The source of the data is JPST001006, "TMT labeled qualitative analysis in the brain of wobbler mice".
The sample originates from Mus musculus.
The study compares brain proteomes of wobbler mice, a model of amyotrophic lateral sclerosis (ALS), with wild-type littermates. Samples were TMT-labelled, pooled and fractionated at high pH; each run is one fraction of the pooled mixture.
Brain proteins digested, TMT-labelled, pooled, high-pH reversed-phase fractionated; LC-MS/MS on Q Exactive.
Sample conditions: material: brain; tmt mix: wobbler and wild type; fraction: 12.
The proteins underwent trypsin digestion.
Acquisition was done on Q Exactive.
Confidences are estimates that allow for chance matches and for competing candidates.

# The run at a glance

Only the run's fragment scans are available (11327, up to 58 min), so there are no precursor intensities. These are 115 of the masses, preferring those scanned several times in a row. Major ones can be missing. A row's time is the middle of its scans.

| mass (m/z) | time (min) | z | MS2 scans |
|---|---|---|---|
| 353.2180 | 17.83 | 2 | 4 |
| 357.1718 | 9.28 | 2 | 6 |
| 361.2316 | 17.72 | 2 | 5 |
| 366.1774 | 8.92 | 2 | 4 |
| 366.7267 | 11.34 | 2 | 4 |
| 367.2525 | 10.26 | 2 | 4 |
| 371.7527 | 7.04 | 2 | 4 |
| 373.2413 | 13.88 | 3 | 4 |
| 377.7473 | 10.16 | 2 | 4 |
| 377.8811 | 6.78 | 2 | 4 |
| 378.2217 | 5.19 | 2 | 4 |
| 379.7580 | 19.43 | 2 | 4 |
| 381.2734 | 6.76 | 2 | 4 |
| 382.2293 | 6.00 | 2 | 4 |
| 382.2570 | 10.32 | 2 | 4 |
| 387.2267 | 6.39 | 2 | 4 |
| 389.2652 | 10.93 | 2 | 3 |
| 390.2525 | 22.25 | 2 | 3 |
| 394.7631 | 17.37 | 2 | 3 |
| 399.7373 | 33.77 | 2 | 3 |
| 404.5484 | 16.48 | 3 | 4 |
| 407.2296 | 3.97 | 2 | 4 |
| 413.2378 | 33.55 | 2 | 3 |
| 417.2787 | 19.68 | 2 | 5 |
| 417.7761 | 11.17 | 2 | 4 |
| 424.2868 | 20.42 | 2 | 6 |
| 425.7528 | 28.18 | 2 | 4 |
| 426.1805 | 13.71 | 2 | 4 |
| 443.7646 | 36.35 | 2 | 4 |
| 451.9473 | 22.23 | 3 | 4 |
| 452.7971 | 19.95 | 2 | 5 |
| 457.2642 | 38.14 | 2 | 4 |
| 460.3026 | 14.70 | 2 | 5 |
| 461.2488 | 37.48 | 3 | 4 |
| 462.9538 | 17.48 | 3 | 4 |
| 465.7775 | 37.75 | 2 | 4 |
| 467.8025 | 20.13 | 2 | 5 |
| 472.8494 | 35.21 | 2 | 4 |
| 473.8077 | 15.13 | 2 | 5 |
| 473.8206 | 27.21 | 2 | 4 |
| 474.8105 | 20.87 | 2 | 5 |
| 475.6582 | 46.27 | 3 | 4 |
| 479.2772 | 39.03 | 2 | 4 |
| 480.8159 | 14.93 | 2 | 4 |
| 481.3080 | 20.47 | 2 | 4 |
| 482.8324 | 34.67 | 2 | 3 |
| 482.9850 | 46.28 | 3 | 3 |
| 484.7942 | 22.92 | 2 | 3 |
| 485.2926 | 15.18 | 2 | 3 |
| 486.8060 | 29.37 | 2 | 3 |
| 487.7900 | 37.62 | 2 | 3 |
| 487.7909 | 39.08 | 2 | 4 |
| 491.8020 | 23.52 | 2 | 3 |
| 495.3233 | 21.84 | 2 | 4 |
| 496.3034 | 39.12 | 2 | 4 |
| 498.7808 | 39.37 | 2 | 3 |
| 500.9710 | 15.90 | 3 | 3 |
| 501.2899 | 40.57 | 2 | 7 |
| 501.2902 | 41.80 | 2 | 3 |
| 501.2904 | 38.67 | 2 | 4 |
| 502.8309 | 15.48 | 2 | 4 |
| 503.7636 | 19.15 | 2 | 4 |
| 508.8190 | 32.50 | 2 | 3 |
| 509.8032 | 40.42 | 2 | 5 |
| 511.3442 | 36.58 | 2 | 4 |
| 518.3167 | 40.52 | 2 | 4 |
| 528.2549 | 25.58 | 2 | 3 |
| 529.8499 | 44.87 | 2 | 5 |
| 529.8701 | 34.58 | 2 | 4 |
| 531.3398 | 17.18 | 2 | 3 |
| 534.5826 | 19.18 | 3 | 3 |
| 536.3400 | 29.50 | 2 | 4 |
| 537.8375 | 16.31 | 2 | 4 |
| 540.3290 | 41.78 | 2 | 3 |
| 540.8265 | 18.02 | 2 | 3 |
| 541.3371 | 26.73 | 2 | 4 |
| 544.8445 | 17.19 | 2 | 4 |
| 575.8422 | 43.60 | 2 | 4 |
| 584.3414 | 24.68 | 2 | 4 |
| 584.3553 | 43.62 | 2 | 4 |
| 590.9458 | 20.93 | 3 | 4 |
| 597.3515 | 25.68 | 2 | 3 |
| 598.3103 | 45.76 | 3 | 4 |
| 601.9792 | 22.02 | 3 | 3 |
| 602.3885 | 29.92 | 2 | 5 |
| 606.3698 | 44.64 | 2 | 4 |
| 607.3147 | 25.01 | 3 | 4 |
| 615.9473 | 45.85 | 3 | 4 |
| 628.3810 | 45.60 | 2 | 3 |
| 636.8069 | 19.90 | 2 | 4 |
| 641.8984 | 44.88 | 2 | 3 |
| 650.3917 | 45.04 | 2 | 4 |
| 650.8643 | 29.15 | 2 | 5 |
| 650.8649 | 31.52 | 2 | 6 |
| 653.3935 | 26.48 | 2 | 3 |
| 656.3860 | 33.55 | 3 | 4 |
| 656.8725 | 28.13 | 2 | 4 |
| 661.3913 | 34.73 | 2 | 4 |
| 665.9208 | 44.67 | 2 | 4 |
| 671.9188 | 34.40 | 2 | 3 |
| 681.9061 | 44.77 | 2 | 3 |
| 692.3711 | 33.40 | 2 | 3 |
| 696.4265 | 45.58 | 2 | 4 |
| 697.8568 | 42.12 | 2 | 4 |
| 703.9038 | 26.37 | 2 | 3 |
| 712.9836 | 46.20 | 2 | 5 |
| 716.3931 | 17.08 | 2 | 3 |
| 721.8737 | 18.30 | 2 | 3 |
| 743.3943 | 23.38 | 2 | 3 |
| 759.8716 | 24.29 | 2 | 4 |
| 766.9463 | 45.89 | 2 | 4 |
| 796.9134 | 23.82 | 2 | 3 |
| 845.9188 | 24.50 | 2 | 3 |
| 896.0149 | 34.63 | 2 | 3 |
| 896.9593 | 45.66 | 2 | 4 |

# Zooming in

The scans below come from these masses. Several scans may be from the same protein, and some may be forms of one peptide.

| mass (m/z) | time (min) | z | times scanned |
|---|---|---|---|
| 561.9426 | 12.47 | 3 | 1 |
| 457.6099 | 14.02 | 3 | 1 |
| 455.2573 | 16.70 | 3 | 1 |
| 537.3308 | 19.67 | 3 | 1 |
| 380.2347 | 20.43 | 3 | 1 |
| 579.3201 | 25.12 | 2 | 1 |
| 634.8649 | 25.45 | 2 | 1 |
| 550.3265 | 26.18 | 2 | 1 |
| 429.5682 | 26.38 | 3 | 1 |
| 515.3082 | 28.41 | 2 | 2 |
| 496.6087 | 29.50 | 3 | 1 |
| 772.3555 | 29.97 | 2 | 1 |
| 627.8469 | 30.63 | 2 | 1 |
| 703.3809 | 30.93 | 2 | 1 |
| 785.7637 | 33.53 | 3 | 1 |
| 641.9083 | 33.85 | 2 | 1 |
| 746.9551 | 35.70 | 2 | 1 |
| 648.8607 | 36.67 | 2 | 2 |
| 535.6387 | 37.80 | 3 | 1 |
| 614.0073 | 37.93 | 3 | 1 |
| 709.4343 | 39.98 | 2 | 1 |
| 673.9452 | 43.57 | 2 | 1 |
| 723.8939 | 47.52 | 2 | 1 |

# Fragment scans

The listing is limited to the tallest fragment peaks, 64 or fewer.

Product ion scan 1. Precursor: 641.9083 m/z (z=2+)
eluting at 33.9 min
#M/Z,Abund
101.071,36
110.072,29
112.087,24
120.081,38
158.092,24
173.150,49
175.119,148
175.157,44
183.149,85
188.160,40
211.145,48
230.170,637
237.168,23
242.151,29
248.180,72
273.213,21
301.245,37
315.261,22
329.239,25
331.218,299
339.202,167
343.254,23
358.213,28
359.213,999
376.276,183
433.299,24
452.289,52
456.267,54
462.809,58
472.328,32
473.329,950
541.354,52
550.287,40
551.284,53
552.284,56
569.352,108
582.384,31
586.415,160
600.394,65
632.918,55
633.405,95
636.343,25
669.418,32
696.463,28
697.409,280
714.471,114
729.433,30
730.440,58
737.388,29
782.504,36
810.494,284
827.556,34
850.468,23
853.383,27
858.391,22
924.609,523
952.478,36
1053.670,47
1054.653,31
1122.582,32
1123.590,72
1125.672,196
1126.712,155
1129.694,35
Marked peaks: 376.276 is y1 +K[+229.1629] | 473.329 is y2 +P | 586.415 is y3 +L | 714.471 is y4 +Q | 827.556 is y5 +I | 924.609 is y6 +P | 462.809 is y6^2 | 359.213 is b1 +[+229.1629]-E | 456.267 is b2 +P | 569.352 is b3 +I | 697.409 is b4 +Q | 810.494 is b5 +L | 696.463 is y4-H2O | 331.218 is a1 | 541.354 is a3 | 669.418 is a4 | 782.504 is a5 | 183.149 is internal-PI-CO | 211.145 is internal-PI | 242.151 is internal-IQ | 339.202 is internal-PIQ | 452.289 is internal-PIQL | 101.071 is imm Q | 230.170 is whole tag
Call: [+229.1629]-EPIQLPK[+229.1629]
Posterior probability: 99%
Also possible: none
Source protein: Kalirin (Kalrn, A2CG49)

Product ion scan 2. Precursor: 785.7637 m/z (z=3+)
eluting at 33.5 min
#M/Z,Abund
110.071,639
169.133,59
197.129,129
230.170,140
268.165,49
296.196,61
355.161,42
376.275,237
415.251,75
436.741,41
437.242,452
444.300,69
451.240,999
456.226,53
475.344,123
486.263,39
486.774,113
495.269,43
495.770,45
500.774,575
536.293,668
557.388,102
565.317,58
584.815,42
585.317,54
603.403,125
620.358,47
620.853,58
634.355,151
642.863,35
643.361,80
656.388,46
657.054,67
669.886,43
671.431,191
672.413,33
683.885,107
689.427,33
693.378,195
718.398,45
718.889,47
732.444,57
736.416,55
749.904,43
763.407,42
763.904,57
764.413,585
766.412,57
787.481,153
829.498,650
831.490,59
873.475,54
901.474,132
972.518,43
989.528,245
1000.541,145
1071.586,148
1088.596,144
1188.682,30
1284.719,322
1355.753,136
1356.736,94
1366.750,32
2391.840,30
Marked peaks: 376.275 is y1 +K[+229.1629] | 475.344 is y2 +V | 603.403 is y3 +Q | 732.444 is y4 +E | 829.498 is y5 +P | 415.251 is y5^2 | 989.528 is y6 +C[+57.0215] | 495.269 is y6^2 | 1088.596 is y7 +V | 1284.719 is y9 +PV | 642.863 is y9^2 | 1355.753 is y10 +A | 565.317 is b3 +[+229.1629]-STF | 693.378 is b4 +Q | 764.413 is b5 +A | 901.474 is b6 +H | 451.240 is b6^2 | 1000.541 is b7 +V | 500.774 is b7^2 | 1071.586 is b8 +A | 536.293 is b8^2 | 584.815 is b9^2 +P | 634.355 is b10^2 +V | 683.885 is b11^2 +V | 763.904 is b12^2 +C[+57.0215] | 486.263 is y6-H2O^2 | 736.416 is a5 | 873.475 is a6 | 169.133 is internal-PV-CO | 197.129 is internal-PV | 268.165 is internal-VAP | 296.196 is internal-PVV | 355.161 is internal-PEQ | 456.226 is internal-PVVC[+57.0215] | 110.071 is imm H | 230.170 is whole tag | 495.770 is y6^2 iso1 | 585.317 is b9^2 iso1
Call: [+229.1629]-STFQAHVAPVVC[+57.0215]PEQVK[+229.1629]
Posterior probability: 99%
Also possible: none
Source protein: Protein IMPACT (Impact, O55091)

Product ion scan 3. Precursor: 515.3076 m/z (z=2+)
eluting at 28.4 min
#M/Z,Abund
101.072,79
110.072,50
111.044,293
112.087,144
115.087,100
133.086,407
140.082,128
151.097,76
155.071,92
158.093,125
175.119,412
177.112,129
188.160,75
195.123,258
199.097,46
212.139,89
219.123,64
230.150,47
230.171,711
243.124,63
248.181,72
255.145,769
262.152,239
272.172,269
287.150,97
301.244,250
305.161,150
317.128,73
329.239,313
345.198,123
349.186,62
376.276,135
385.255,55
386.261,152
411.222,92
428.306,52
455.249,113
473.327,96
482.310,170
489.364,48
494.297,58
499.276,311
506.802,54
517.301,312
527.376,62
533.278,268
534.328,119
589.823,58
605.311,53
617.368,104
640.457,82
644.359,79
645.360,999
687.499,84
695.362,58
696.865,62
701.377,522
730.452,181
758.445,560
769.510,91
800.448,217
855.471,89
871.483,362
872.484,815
Marked peaks: 175.119 is y1 +R | 272.172 is y2 +P | 385.255 is y3 +I | 644.359 is y5 +MQ | 701.377 is y6 +G | 329.239 is b1 +[+229.1629]-V | 386.261 is b2 +G | 517.301 is b3 +M | 645.360 is b4 +Q | 758.445 is b5 +I | 158.093 is y1-NH3 | 255.145 is y2-NH3 | 301.244 is a1 | 617.368 is a4 | 730.452 is a5 | 317.128 is internal-GMQ | 101.072 is imm Q | 112.087 is imm R-NH3 | 230.171 is whole tag
Call: [+229.1629]-VGMQIPR
Posterior probability: 99%
Also possible: none
Source protein: NADH-ubiquinone oxidoreductase 75 kDa subunit, mitochondrial (Ndufs1, Q91VD9)

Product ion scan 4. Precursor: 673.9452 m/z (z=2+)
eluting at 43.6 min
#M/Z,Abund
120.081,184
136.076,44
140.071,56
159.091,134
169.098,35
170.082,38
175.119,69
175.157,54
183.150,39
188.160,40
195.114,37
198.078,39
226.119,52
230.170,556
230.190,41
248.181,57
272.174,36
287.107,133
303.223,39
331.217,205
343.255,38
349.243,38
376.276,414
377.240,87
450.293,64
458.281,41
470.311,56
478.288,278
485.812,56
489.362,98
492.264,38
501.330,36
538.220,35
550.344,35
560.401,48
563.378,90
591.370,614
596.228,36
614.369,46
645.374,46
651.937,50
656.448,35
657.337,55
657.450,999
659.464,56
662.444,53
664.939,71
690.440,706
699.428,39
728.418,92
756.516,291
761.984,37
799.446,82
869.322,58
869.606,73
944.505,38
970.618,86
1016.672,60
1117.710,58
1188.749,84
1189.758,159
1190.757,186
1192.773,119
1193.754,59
Marked peaks: 376.276 is y1 +K[+229.1629] | 489.362 is y2 +I | 560.401 is y3 +A | 657.450 is y4 +P | 756.516 is y5 +V | 869.606 is y6 +I | 1016.672 is y7 +F | 331.217 is b1 +[+229.1629]-T | 478.288 is b2 +F | 591.370 is b3 +I | 690.440 is b4 +V | 303.223 is a1 | 450.293 is a2 | 563.378 is a3 | 662.444 is a4 | 664.939 is p-H2O^2 | 169.098 is internal-PA | 120.081 is imm F | 230.170 is whole tag
Call: [+229.1629]-TFIVPAIK[+229.1629]
Posterior probability: 99%
Also possible: none
Source protein: Calmodulin-regulated spectrin-associated protein 2 (Camsap2, Q8C1B1)

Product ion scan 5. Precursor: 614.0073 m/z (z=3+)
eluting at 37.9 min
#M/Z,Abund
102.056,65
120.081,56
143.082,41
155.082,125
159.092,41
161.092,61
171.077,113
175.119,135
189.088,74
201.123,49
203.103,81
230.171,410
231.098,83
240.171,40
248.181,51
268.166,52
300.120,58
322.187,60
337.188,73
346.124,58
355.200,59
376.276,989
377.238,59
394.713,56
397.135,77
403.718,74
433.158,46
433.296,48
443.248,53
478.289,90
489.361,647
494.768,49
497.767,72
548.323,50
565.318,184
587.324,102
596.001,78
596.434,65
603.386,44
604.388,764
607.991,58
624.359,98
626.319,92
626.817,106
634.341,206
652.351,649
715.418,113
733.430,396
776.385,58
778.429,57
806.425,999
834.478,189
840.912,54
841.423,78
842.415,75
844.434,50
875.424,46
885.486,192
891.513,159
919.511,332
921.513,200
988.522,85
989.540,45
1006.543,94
Marked peaks: 376.276 is y1 +K[+229.1629] | 489.361 is y2 +L | 604.388 is y3 +D | 733.430 is y4 +E | 834.478 is y5 +T | 921.513 is y6 +S | 377.238 is b1 +[+229.1629]-F | 478.289 is b2 +T | 565.318 is b3 +S | 652.351 is b4 +S | 806.425 is b6 +PG | 919.511 is b7 +L | 1006.543 is b8 +S | 715.418 is y4-H2O | 634.341 is b4-H2O | 624.359 is a4 | 778.429 is a6 | 891.513 is a7 | 155.082 is internal-PG | 161.092 is internal-TS-CO | 171.077 is internal-TS-H2O | 189.088 is internal-TS | 201.123 is internal-LS | 203.103 is internal-TE-CO | 231.098 is internal-TE | 268.166 is internal-PGL | 346.124 is internal-TED | 355.200 is internal-SPGL | 433.158 is internal-STED | 102.056 is imm E | 120.081 is imm F | 230.171 is whole tag
Call: [+229.1629]-FTSSPGLSTEDLK[+229.1629]
Posterior probability: 99%
Also possible: none
Source protein: Peripheral plasma membrane protein CASK (Cask, O70589)

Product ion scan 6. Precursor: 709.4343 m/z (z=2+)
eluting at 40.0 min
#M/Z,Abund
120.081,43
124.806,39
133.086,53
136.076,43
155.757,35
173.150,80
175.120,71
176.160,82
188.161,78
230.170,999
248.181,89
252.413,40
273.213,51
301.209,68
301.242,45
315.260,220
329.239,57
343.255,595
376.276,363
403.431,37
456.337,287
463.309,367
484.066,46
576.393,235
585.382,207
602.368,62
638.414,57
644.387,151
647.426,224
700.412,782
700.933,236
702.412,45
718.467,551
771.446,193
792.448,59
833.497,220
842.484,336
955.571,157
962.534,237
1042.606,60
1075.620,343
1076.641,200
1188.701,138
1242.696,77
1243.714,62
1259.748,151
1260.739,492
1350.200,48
Marked peaks: 376.276 is y1 +K[+229.1629] | 463.309 is y2 +S | 576.393 is y3 +L | 647.426 is y4 +A | 718.467 is y5 +A | 833.497 is y6 +D | 962.534 is y7 +E | 1075.620 is y8 +L | 343.255 is b1 +[+229.1629]-L | 456.337 is b2 +L | 585.382 is b3 +E | 700.412 is b4 +D | 771.446 is b5 +A | 842.484 is b6 +A | 955.571 is b7 +L | 1042.606 is b8 +S | 315.260 is a1 | 230.170 is whole tag
Call: [+229.1629]-LLEDAALSK[+229.1629]
Posterior probability: 99%
Also possible: none
Source protein: SWI/SNF-related matrix-associated actin-dependent regulator of chromatin subfamily D member 1 (Smarcd1, Q61466)

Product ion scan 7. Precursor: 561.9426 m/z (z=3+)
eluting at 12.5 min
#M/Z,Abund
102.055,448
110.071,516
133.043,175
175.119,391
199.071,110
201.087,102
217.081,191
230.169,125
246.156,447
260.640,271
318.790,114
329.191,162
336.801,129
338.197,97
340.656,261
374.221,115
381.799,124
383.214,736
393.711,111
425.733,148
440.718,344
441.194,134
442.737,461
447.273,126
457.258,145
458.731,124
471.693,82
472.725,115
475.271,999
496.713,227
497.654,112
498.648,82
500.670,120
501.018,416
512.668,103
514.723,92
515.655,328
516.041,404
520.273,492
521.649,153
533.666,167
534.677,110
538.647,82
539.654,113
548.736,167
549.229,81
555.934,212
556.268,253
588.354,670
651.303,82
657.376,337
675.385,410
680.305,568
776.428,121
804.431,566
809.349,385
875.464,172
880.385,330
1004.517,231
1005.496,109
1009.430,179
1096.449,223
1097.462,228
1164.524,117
Marked peaks: 175.119 is y1 +R | 246.156 is y2 +A | 383.214 is y3 +H | 520.273 is y4 +H | 260.640 is y4^2 | 680.305 is y5 +C[+57.0215] | 340.656 is y5^2 | 809.349 is y6 +E | 880.385 is y7 +A | 1009.430 is y8 +E | 1096.449 is y9 +S | 548.736 is y9^2 | 374.221 is b2 +[+229.1629]-GS | 475.271 is b3 +T | 588.354 is b4 +I | 675.385 is b5 +S | 804.431 is b6 +E | 875.464 is b7 +A | 1004.517 is b8 +E | 1164.524 is b9 +C[+57.0215] | 651.303 is b10^2 +H | 457.258 is b3-H2O | 657.376 is b5-H2O | 447.273 is a3 | 555.934 is p-H2O^3 | 556.268 is p-NH3^3 | 199.071 is internal-SE-H2O | 201.087 is internal-EA | 217.081 is internal-SE | 102.055 is imm E | 110.071 is imm H | 133.043 is imm C(cam) | 230.169 is whole tag
Call: [+229.1629]-GSTISEAEC[+57.0215]HHAR
Posterior probability: 99%
Also possible: none
Source protein: PHD finger protein 24 (Phf24, Q80TL4)

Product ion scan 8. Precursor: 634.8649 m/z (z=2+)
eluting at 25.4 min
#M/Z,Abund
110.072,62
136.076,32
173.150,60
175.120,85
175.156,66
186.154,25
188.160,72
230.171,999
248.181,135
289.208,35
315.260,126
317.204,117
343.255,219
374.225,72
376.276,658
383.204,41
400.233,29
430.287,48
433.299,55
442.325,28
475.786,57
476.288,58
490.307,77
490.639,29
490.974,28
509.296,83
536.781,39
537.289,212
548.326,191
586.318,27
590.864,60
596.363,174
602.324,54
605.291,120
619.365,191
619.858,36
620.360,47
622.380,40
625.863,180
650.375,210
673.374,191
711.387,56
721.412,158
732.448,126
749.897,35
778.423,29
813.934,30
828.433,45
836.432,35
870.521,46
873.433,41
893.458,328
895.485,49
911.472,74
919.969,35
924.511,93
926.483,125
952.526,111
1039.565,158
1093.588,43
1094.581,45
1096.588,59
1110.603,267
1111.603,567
Marked peaks: 376.276 is y1 +K[+229.1629] | 548.326 is y3 +GD | 619.365 is y4 +A | 732.448 is y5 +L | 952.526 is y7 +GY | 317.204 is b1 +[+229.1629]-S | 374.225 is b2 +G | 537.289 is b3 +Y | 650.375 is b4 +L | 721.412 is b5 +A | 778.423 is b6 +G | 893.458 is b7 +D | 289.208 is a1 | 509.296 is a3 | 622.380 is a4 | 625.863 is p-H2O^2 | 136.076 is imm Y | 230.171 is whole tag
Call: [+229.1629]-SGYLAGDK[+229.1629]
Posterior probability: 99%
Also possible: none
Source protein: Moesin (Msn, P26041)

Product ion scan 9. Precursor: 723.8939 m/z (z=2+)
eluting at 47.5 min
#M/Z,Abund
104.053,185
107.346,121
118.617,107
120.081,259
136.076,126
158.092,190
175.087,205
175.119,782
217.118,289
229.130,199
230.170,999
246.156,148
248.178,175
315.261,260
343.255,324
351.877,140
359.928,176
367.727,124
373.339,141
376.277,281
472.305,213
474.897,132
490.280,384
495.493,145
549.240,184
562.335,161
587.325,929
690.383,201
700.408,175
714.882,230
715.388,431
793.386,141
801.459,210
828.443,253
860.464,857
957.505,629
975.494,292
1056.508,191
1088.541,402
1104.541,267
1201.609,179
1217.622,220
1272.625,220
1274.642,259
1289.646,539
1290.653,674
Marked peaks: 175.119 is y1 +R | 246.156 is y2 +A | 490.280 is y4 +ML | 860.464 is y7 +LQE | 975.494 is y8 +D | 1104.541 is y9 +E | 343.255 is b1 +[+229.1629]-L | 587.325 is b3 +ED | 700.408 is b4 +L | 957.505 is b6 +QE | 1088.541 is b7 +M | 158.092 is y1-NH3 | 229.130 is y2-NH3 | 315.261 is a1 | 715.388 is p-NH3^2 | 104.053 is imm M | 230.170 is whole tag
Call: [+229.1629]-LEDLQEMLAR
Posterior probability: 99%
Also possible: none
Source protein: Kalirin (Kalrn, A2CG49)

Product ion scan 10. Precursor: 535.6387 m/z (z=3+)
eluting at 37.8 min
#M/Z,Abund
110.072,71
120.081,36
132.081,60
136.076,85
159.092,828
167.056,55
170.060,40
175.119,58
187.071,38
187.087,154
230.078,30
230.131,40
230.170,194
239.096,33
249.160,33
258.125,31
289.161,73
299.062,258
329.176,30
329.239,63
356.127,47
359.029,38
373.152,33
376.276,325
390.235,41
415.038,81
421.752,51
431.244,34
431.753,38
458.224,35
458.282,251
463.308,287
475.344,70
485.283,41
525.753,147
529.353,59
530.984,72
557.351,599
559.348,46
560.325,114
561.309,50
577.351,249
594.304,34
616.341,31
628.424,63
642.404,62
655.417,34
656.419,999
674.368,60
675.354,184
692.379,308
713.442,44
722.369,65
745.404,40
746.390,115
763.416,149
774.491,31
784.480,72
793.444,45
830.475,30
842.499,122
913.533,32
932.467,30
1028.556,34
Marked peaks: 376.276 is y1 +K[+229.1629] | 463.308 is y2 +S | 577.351 is y3 +N | 692.379 is y4 +D | 763.416 is y5 +A | 329.239 is b1 +[+229.1629]-V | 458.282 is b2 +E | 557.351 is b3 +V | 656.419 is b4 +V | 842.499 is b5 +W | 913.533 is b6 +A | 1028.556 is b7 +D | 560.325 is y3-NH3 | 674.368 is y4-H2O | 675.354 is y4-NH3 | 745.404 is y5-H2O | 746.390 is y5-NH3 | 932.467 is y6-NH3 | 529.353 is a3 | 628.424 is a4 | 187.071 is internal-AD | 230.078 is internal-DN | 230.131 is internal-WA-CO | 258.125 is internal-WA | 373.152 is internal-WAD | 159.092 is imm W | 230.170 is whole tag
Call: [+229.1629]-VEVVWADNSK[+229.1629]
Posterior probability: 99%
Also possible: none
Source protein: (E3-independent) E2 ubiquitin-conjugating enzyme UBE2O (Ube2o, Q6ZPJ3)

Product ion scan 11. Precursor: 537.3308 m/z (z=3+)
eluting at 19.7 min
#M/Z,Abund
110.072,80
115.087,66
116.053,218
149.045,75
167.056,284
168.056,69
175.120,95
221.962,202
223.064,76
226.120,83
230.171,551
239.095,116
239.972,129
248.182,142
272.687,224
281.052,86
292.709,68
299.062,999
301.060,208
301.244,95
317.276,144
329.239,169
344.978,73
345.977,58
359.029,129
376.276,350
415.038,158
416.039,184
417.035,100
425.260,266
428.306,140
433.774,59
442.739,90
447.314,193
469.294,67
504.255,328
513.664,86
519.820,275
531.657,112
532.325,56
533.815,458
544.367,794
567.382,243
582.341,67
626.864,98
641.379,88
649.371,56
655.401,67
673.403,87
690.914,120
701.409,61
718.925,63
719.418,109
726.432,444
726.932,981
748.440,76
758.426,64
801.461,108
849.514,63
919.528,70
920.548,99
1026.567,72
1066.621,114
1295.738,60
Marked peaks: 376.276 is y1 +K[+229.1629] | 447.314 is y2 +A | 544.367 is y3 +P | 272.687 is y3^2 | 673.403 is y4 +E | 801.461 is y6 +GA | 641.379 is y10^2 | 329.239 is b1 +[+229.1629]-V | 428.306 is b2 +V | 292.709 is b3^2 +R | 433.774 is b6^2 +PQG | 469.294 is b7^2 +A | 1066.621 is b8 +E | 533.815 is b8^2 | 582.341 is b9^2 +P | 655.401 is y4-H2O | 726.432 is y5-H2O | 567.382 is b3-NH3 | 849.514 is b6-NH3 | 425.260 is b6-NH3^2 | 920.548 is b7-NH3 | 301.244 is a1 | 531.657 is p-NH3^3 | 230.171 is whole tag
Call: [+229.1629]-VVRPQGAEPAK[+229.1629]
Posterior probability: 99%
Also possible: none
Source protein: Calmodulin-regulated spectrin-associated protein 2 (Camsap2, Q8C1B1)

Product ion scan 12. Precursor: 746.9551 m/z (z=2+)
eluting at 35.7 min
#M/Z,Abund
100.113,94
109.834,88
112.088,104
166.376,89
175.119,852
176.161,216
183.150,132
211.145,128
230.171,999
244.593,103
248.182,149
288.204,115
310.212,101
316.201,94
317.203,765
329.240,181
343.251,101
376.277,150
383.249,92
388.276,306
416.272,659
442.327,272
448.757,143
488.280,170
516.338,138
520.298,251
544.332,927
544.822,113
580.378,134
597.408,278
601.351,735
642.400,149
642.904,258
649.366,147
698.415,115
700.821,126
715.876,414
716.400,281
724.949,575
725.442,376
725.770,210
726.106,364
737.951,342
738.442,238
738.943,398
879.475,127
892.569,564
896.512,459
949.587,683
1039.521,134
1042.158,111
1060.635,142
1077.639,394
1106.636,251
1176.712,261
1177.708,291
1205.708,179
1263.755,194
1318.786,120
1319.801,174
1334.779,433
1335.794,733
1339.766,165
Marked peaks: 175.119 is y1 +R | 288.204 is y2 +L | 597.408 is y5 +PLV | 892.569 is y8 +PPT | 949.587 is y9 +G | 1077.639 is y10 +Q | 1176.712 is y11 +V | 317.203 is b1 +[+229.1629]-S | 416.272 is b2 +V | 544.332 is b3 +Q | 601.351 is b4 +G | 698.415 is b5 +P | 896.512 is b7 +PT | 1106.636 is b9 +PL | 1205.708 is b10 +V | 1318.786 is b11 +L | 580.378 is y5-NH3 | 1060.635 is y10-NH3 | 879.475 is b7-NH3 | 388.276 is a2 | 516.338 is a3 | 737.951 is p-H2O^2 | 738.442 is p-NH3^2 | 183.150 is internal-PL-CO | 211.145 is internal-PL | 310.212 is internal-PLV | 112.088 is imm R-NH3 | 230.171 is whole tag | 738.943 is p-NH3^2 iso1 | 1177.708 is y11 iso1
Call: [+229.1629]-SVQGPPTPLVLR
Posterior probability: 99%
Also possible: none
Source protein: Contactin-6 (Cntn6, Q9JMB8)

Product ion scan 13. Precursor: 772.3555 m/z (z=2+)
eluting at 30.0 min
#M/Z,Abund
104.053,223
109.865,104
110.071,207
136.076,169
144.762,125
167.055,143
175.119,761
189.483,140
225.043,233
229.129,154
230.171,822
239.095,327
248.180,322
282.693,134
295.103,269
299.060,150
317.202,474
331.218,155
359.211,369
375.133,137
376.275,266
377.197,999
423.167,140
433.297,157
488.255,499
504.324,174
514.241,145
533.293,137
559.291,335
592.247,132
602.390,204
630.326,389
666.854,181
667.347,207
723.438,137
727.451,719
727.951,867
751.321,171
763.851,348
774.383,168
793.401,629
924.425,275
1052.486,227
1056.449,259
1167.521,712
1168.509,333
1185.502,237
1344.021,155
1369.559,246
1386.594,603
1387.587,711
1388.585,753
Marked peaks: 175.119 is y1 +R | 377.197 is y3 +MA | 751.321 is y6 +MQD | 1056.449 is y9 +AAY | 1185.502 is y10 +E | 359.211 is b1 +[+229.1629]-E | 488.255 is b2 +E | 559.291 is b3 +A | 630.326 is b4 +A | 793.401 is b5 +Y | 924.425 is b6 +M | 1052.486 is b7 +Q | 1167.521 is b8 +D | 229.129 is y2-NH3 | 331.218 is a1 | 763.851 is p-NH3^2 | 375.133 is internal-MQD | 423.167 is internal-YMQ | 104.053 is imm M | 136.076 is imm Y | 230.171 is whole tag
Call: [+229.1629]-EEAAYMQDMAR
Posterior probability: 99%
Also possible: none
Source protein: Uncharacterized aarF domain-containing protein kinase 5 (Adck5, Q80V03)

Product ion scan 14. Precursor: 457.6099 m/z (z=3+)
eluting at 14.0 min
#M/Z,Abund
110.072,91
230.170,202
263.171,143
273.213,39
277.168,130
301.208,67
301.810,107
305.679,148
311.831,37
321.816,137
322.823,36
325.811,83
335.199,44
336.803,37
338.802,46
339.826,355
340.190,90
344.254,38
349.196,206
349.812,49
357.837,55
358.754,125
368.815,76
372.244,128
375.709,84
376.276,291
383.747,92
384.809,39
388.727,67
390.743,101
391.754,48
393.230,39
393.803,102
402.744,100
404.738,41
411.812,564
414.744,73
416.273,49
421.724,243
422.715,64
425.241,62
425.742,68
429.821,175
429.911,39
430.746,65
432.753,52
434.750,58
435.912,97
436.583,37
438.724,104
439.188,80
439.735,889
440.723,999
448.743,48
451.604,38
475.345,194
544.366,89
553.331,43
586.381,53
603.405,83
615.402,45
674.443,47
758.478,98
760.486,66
Marked peaks: 376.276 is y1 +K[+229.1629] | 475.345 is y2 +V | 603.405 is y3 +Q | 674.443 is y4 +A | 416.273 is b2 +[+229.1629]-VS | 553.331 is b3 +H | 277.168 is b3^2 | 305.679 is b4^2 +G | 349.196 is b5^2 +S | 448.743 is b7^2 +AQ | 586.381 is y3-NH3 | 340.190 is b5-H2O^2 | 375.709 is b6-H2O^2 | 439.735 is b7-H2O^2 | 451.604 is p-H2O^3 | 110.072 is imm H | 230.170 is whole tag
Call: [+229.1629]-VSHGSAQVK[+229.1629]
Posterior probability: 99%
Also possible: none
Source protein: Hemoglobin subunit alpha (Hba, P01942) (or a close relative)

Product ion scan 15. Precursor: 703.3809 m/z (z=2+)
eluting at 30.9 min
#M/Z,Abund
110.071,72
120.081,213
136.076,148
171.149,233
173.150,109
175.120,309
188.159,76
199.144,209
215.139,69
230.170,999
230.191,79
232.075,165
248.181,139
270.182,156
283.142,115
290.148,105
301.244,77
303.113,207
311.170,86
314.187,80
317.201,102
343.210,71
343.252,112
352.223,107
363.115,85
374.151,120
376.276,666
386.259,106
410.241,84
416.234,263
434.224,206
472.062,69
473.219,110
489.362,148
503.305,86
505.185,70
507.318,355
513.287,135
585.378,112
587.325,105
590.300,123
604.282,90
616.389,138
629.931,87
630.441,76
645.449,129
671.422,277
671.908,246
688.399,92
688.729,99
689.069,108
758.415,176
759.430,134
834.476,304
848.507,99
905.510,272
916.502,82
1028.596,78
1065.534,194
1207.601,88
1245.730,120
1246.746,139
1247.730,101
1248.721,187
Marked peaks: 376.276 is y1 +K[+229.1629] | 507.318 is y2 +M | 834.476 is y5 +MPV | 905.510 is y6 +A | 1065.534 is y7 +C[+57.0215] | 1207.601 is y9 +AA | 199.144 is b2 +VV | 270.182 is b3 +A | 171.149 is a2 | 303.113 is internal-AAC[+57.0215] | 363.115 is internal-C[+57.0215]AM | 374.151 is internal-AAC[+57.0215]A | 230.170 is whole tag
Call: VVAAC[+57.0215]AMPVMK[+229.1629]
Posterior probability: 99%
Also possible: none
Source protein: NADH-ubiquinone oxidoreductase 75 kDa subunit, mitochondrial (Ndufs1, Q91VD9)

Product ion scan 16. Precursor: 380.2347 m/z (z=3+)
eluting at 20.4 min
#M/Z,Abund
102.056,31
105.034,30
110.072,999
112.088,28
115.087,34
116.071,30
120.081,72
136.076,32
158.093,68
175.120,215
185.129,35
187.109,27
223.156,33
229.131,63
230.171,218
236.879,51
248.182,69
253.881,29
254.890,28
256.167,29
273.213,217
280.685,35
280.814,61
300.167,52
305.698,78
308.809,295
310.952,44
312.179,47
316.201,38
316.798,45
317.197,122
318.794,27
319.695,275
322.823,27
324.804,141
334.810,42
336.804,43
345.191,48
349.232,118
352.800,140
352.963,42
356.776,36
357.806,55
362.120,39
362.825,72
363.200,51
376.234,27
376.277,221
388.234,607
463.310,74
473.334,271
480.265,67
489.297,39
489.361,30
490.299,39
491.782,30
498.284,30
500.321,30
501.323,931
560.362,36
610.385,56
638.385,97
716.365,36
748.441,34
Marked peaks: 175.120 is y1 +R | 317.197 is y3 +AA | 388.234 is b2 +[+229.1629]-TG | 501.323 is b3 +L | 638.385 is b4 +H | 319.695 is b4^2 | 376.234 is b5^2 +L | 158.093 is y1-NH3 | 229.131 is y2-NH3 | 300.167 is y3-NH3 | 473.334 is a3 | 610.385 is a4 | 185.129 is internal-LA | 256.167 is internal-LAA | 110.072 is imm H | 112.088 is imm R-NH3 | 230.171 is whole tag
Call: [+229.1629]-TGLHLAAAR
Posterior probability: 98%
Also possible: none
Source protein: Ankyrin repeat domain-containing protein 46 (Ankrd46, Q8BTZ5)

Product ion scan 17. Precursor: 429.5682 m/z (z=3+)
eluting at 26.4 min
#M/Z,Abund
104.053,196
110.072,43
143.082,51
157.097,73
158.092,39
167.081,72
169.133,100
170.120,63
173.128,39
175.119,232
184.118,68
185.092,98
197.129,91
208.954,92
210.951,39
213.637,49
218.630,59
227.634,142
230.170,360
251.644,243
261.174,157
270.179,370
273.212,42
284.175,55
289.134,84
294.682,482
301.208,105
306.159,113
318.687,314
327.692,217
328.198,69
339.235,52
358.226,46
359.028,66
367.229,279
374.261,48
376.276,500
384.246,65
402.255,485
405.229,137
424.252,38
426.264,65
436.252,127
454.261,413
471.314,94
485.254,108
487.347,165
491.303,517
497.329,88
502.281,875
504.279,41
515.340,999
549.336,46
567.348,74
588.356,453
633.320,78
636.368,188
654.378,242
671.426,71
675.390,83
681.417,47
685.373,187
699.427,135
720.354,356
Marked peaks: 175.119 is y1 +R | 306.159 is y2 +M | 405.229 is y3 +V | 502.281 is y4 +P | 251.644 is y4^2 | 633.320 is y5 +M | 720.354 is y6 +S | 367.229 is b1 +[+229.1629]-H | 184.118 is b1^2 | 454.261 is b2 +S | 227.634 is b2^2 | 567.348 is b3 +I | 284.175 is b3^2 | 654.378 is b4 +S | 327.692 is b4^2 | 158.092 is y1-NH3 | 289.134 is y2-NH3 | 485.254 is y4-NH3 | 436.252 is b2-H2O | 218.630 is b2-H2O^2 | 549.336 is b3-H2O | 636.368 is b4-H2O | 318.687 is b4-H2O^2 | 339.235 is a1 | 426.264 is a2 | 169.133 is internal-PV-CO | 197.129 is internal-PV | 104.053 is imm M | 110.072 is imm H | 230.170 is whole tag
Call: [+229.1629]-HSISMPVMR
Posterior probability: 99%
Also possible: none
Source protein: Tumor protein D54 (Tpd52l2, Q9CYZ2)

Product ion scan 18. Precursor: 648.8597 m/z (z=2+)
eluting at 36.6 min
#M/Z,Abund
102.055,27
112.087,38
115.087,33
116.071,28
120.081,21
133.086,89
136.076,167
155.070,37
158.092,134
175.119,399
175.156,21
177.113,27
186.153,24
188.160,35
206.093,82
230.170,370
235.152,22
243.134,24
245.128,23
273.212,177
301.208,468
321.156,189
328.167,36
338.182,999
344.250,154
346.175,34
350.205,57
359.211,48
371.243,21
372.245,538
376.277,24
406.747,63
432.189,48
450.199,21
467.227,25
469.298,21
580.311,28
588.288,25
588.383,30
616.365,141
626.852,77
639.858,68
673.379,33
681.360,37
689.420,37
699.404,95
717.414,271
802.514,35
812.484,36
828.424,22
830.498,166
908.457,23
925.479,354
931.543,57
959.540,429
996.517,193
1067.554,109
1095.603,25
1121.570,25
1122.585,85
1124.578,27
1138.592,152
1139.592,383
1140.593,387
Marked peaks: 175.119 is y1 +R | 338.182 is y2 +Y | 467.227 is y3 +E | 580.311 is y4 +L | 681.360 is y5 +T | 828.424 is y6 +F | 925.479 is y7 +P | 996.517 is y8 +A | 301.208 is b1 +[+229.1629]-A | 372.245 is b2 +A | 469.298 is b3 +P | 616.365 is b4 +F | 717.414 is b5 +T | 830.498 is b6 +L | 959.540 is b7 +E | 158.092 is y1-NH3 | 321.156 is y2-NH3 | 450.199 is y3-NH3 | 908.457 is y7-NH3 | 699.404 is b5-H2O | 812.484 is b6-H2O | 273.212 is a1 | 344.250 is a2 | 689.420 is a5 | 931.543 is a7 | 639.858 is p-H2O^2 | 243.134 is internal-LE | 245.128 is internal-PF | 328.167 is internal-PFT-H2O | 346.175 is internal-PFT | 102.055 is imm E | 112.087 is imm R-NH3 | 120.081 is imm F | 136.076 is imm Y | 230.170 is whole tag
Call: [+229.1629]-AAPFTLEYR
Posterior probability: 99%
Also possible: none
Source protein: Inorganic pyrophosphatase (Ppa1, Q9D819)

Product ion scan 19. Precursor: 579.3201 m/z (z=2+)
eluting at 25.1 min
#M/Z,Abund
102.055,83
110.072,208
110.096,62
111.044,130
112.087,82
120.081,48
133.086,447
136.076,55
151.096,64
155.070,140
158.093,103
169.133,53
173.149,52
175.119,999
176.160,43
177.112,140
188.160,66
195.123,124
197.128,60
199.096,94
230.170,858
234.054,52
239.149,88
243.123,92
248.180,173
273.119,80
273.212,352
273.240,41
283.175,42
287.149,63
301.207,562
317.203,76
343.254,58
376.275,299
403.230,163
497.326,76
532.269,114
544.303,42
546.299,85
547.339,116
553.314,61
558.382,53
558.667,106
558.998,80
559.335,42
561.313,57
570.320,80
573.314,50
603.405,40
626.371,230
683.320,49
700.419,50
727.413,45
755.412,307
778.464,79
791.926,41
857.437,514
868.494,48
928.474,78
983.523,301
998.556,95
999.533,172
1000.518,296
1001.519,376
Marked peaks: 175.119 is y1 +R | 403.230 is y3 +LD | 532.269 is y4 +E | 857.437 is y7 +PVE | 301.207 is b1 +[+229.1629]-A | 497.326 is b3 +PV | 626.371 is b4 +E | 755.412 is b5 +E | 868.494 is b6 +L | 983.523 is b7 +D | 158.093 is y1-NH3 | 273.119 is y2-NH3 | 273.212 is a1 | 727.413 is a5 | 570.320 is p-H2O^2 | 169.133 is internal-PV-CO | 197.128 is internal-PV | 683.320 is internal-PVEELD | 102.055 is imm E | 112.087 is imm R-NH3 | 230.170 is whole tag
Call: [+229.1629]-APVEELDR
Posterior probability: 99%
Also possible: none
Source protein: Kalirin (Kalrn, A2CG49)

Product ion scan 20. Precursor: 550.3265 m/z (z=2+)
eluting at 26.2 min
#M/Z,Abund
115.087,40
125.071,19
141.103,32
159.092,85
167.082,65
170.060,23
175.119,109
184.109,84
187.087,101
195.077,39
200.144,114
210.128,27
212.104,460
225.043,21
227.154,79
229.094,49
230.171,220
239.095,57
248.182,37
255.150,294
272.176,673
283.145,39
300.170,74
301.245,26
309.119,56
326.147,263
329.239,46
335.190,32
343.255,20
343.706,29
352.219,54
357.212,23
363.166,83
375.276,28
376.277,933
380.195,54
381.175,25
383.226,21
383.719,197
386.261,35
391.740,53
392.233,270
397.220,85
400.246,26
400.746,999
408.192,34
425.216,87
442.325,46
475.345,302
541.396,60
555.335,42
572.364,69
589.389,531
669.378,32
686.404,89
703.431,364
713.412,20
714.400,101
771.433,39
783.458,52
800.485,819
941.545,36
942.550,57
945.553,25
Marked peaks: 175.119 is y1 +R | 272.176 is y2 +P | 714.400 is y6 | 771.433 is y7 +G | 329.239 is b1 +[+229.1629]-V | 386.261 is b2 +G | 255.150 is y2-NH3 | 301.245 is a1 | 230.171 is whole tag
Call: [+229.1629]-VGVM[+15.9949]VPPR
Posterior probability: 90%
Also possible: none
Source protein: Cadherin-related family member 1 (Cdhr1, Q8VHP6)

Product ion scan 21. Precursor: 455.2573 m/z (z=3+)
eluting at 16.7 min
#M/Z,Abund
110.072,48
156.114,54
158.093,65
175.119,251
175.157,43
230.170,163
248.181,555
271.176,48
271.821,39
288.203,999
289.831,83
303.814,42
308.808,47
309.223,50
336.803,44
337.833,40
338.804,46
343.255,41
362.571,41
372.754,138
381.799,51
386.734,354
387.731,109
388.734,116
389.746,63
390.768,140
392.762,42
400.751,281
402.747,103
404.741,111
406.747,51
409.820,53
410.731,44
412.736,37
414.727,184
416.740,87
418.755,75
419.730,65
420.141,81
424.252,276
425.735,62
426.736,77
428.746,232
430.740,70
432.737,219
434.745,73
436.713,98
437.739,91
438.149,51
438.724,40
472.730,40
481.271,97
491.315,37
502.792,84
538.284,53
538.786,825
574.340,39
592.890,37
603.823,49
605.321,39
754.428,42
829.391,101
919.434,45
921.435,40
Marked peaks: nothing assigned
Call: unassigned

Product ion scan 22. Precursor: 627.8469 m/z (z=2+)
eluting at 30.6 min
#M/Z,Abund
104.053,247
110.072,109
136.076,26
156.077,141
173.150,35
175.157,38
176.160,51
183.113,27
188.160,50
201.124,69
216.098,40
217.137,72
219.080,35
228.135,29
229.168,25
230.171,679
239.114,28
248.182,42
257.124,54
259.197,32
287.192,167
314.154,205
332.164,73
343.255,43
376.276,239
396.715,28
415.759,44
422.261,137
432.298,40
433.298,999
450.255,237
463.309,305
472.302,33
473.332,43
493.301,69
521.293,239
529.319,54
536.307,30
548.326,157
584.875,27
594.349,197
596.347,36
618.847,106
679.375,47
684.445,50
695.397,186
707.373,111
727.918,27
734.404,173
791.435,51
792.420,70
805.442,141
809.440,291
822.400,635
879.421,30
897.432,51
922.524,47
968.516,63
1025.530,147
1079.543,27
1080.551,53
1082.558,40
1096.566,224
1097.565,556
Marked peaks: 376.276 is y1 +K[+229.1629] | 433.298 is y2 +G | 548.326 is y3 +D | 734.404 is y4 +W | 805.442 is y5 +A | 287.192 is b1 +[+229.1629]-G | 450.255 is b2 +Y | 521.293 is b3 +A | 707.373 is b4 +W | 822.400 is b5 +D | 879.421 is b6 +G | 259.197 is a1 | 422.261 is a2 | 493.301 is a3 | 679.375 is a4 | 618.847 is p-H2O^2 | 136.076 is imm Y | 230.171 is whole tag
Call: [+229.1629]-GYAWDGK[+229.1629]
Posterior probability: 99%
Also possible: none
Source protein: Gamma-aminobutyric acid receptor subunit alpha-1 (Gabra1, P62812)

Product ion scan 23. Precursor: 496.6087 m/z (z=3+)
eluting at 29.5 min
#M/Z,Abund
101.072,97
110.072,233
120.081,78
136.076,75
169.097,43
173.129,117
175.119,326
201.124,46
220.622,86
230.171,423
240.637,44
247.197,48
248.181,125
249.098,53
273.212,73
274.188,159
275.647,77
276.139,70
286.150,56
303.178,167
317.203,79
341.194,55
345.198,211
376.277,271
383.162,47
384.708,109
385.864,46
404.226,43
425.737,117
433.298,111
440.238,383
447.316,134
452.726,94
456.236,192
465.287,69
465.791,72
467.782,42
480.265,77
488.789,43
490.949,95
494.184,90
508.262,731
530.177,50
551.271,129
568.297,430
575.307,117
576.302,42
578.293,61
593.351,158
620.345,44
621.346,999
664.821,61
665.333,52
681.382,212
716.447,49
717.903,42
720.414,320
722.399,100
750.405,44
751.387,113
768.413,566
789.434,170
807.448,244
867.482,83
Marked peaks: 175.119 is y1 +R | 303.178 is y2 +Q | 440.238 is y3 +H | 220.622 is y3^2 | 568.297 is y4 +Q | 681.382 is y5 +L | 341.194 is y5^2 | 768.413 is y6 +S | 384.708 is y6^2 | 867.482 is y7 +V | 345.198 is b1 +[+229.1629]-D | 508.262 is b2 +Y | 621.346 is b3 +L | 720.414 is b4 +V | 807.448 is b5 +S | 286.150 is y2-NH3 | 551.271 is y4-NH3 | 276.139 is y4-NH3^2 | 750.405 is y6-H2O | 751.387 is y6-NH3 | 789.434 is b5-H2O | 317.203 is a1 | 480.265 is a2 | 593.351 is a3 | 173.129 is internal-SL-CO | 201.124 is internal-SL | 101.072 is imm Q | 110.072 is imm H | 136.076 is imm Y | 230.171 is whole tag
Call: [+229.1629]-DYLVSLQHQR
Posterior probability: 99%
Also possible: none
Source protein: Traf2 and NCK-interacting protein kinase (Tnik, P83510)

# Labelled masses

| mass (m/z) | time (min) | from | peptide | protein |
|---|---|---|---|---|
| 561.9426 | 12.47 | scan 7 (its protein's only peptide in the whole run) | [+229.1629]-GSTISEAEC[+57.0215]HHAR | Phf24 (rests on one peptide) |
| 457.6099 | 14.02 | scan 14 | [+229.1629]-VSHGSAQVK[+229.1629] | Hba (or a close relative) |
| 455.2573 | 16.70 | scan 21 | not assigned | - |
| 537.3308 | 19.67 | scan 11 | [+229.1629]-VVRPQGAEPAK[+229.1629] | Camsap2 |
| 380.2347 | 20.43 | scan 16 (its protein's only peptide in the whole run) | [+229.1629]-TGLHLAAAR | Ankrd46 (rests on one peptide) |
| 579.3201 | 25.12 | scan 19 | [+229.1629]-APVEELDR | Kalrn |
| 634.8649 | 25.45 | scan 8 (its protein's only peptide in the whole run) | [+229.1629]-SGYLAGDK[+229.1629] | Msn (rests on one peptide) |
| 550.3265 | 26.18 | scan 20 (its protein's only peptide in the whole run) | [+229.1629]-VGVM[+15.9949]VPPR | Cdhr1 (rests on one peptide) |
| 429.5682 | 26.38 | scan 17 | [+229.1629]-HSISMPVMR | Tpd52l2 |
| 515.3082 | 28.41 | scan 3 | [+229.1629]-VGMQIPR | Ndufs1 |
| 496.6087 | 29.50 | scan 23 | [+229.1629]-DYLVSLQHQR | Tnik |
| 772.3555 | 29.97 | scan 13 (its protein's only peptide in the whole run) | [+229.1629]-EEAAYMQDMAR | Adck5 (rests on one peptide) |
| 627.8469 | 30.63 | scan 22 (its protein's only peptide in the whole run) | [+229.1629]-GYAWDGK[+229.1629] | Gabra1 (rests on one peptide) |
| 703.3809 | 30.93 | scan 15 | VVAAC[+57.0215]AMPVMK[+229.1629] | Ndufs1 |
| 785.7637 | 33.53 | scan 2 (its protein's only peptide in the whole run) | [+229.1629]-STFQAHVAPVVC[+57.0215]PEQVK[+229.1629] | Impact (rests on one peptide) |
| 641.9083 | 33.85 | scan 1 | [+229.1629]-EPIQLPK[+229.1629] | Kalrn |
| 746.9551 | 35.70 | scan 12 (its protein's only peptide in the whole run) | [+229.1629]-SVQGPPTPLVLR | Cntn6 (rests on one peptide) |
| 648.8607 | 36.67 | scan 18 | [+229.1629]-AAPFTLEYR | Ppa1 |
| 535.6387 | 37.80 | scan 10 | [+229.1629]-VEVVWADNSK[+229.1629] | Ube2o |
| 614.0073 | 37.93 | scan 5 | [+229.1629]-FTSSPGLSTEDLK[+229.1629] | Cask |
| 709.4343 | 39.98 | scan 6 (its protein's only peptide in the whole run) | [+229.1629]-LLEDAALSK[+229.1629] | Smarcd1 (rests on one peptide) |
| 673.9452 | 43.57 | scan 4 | [+229.1629]-TFIVPAIK[+229.1629] | Camsap2 |
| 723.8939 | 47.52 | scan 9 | [+229.1629]-LEDLQEMLAR | Kalrn |

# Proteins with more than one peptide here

- Scans 1, 9 and 19: 3 peptides of Kalirin (Kalrn, A2CG49). These scans cover residues 186-195, 222-229 and 1565-1571 of its 2964 residues.
- Scans 3 and 15: 2 peptides of NADH-ubiquinone oxidoreductase 75 kDa subunit, mitochondrial (Ndufs1, Q91VD9). These scans cover residues 56-62 and 88-98 of its 727 residues.
- Scans 4 and 11: 2 peptides of Calmodulin-regulated spectrin-associated protein 2 (Camsap2, Q8C1B1). These scans cover residues 13-20 and 335-345 of its 1461 residues.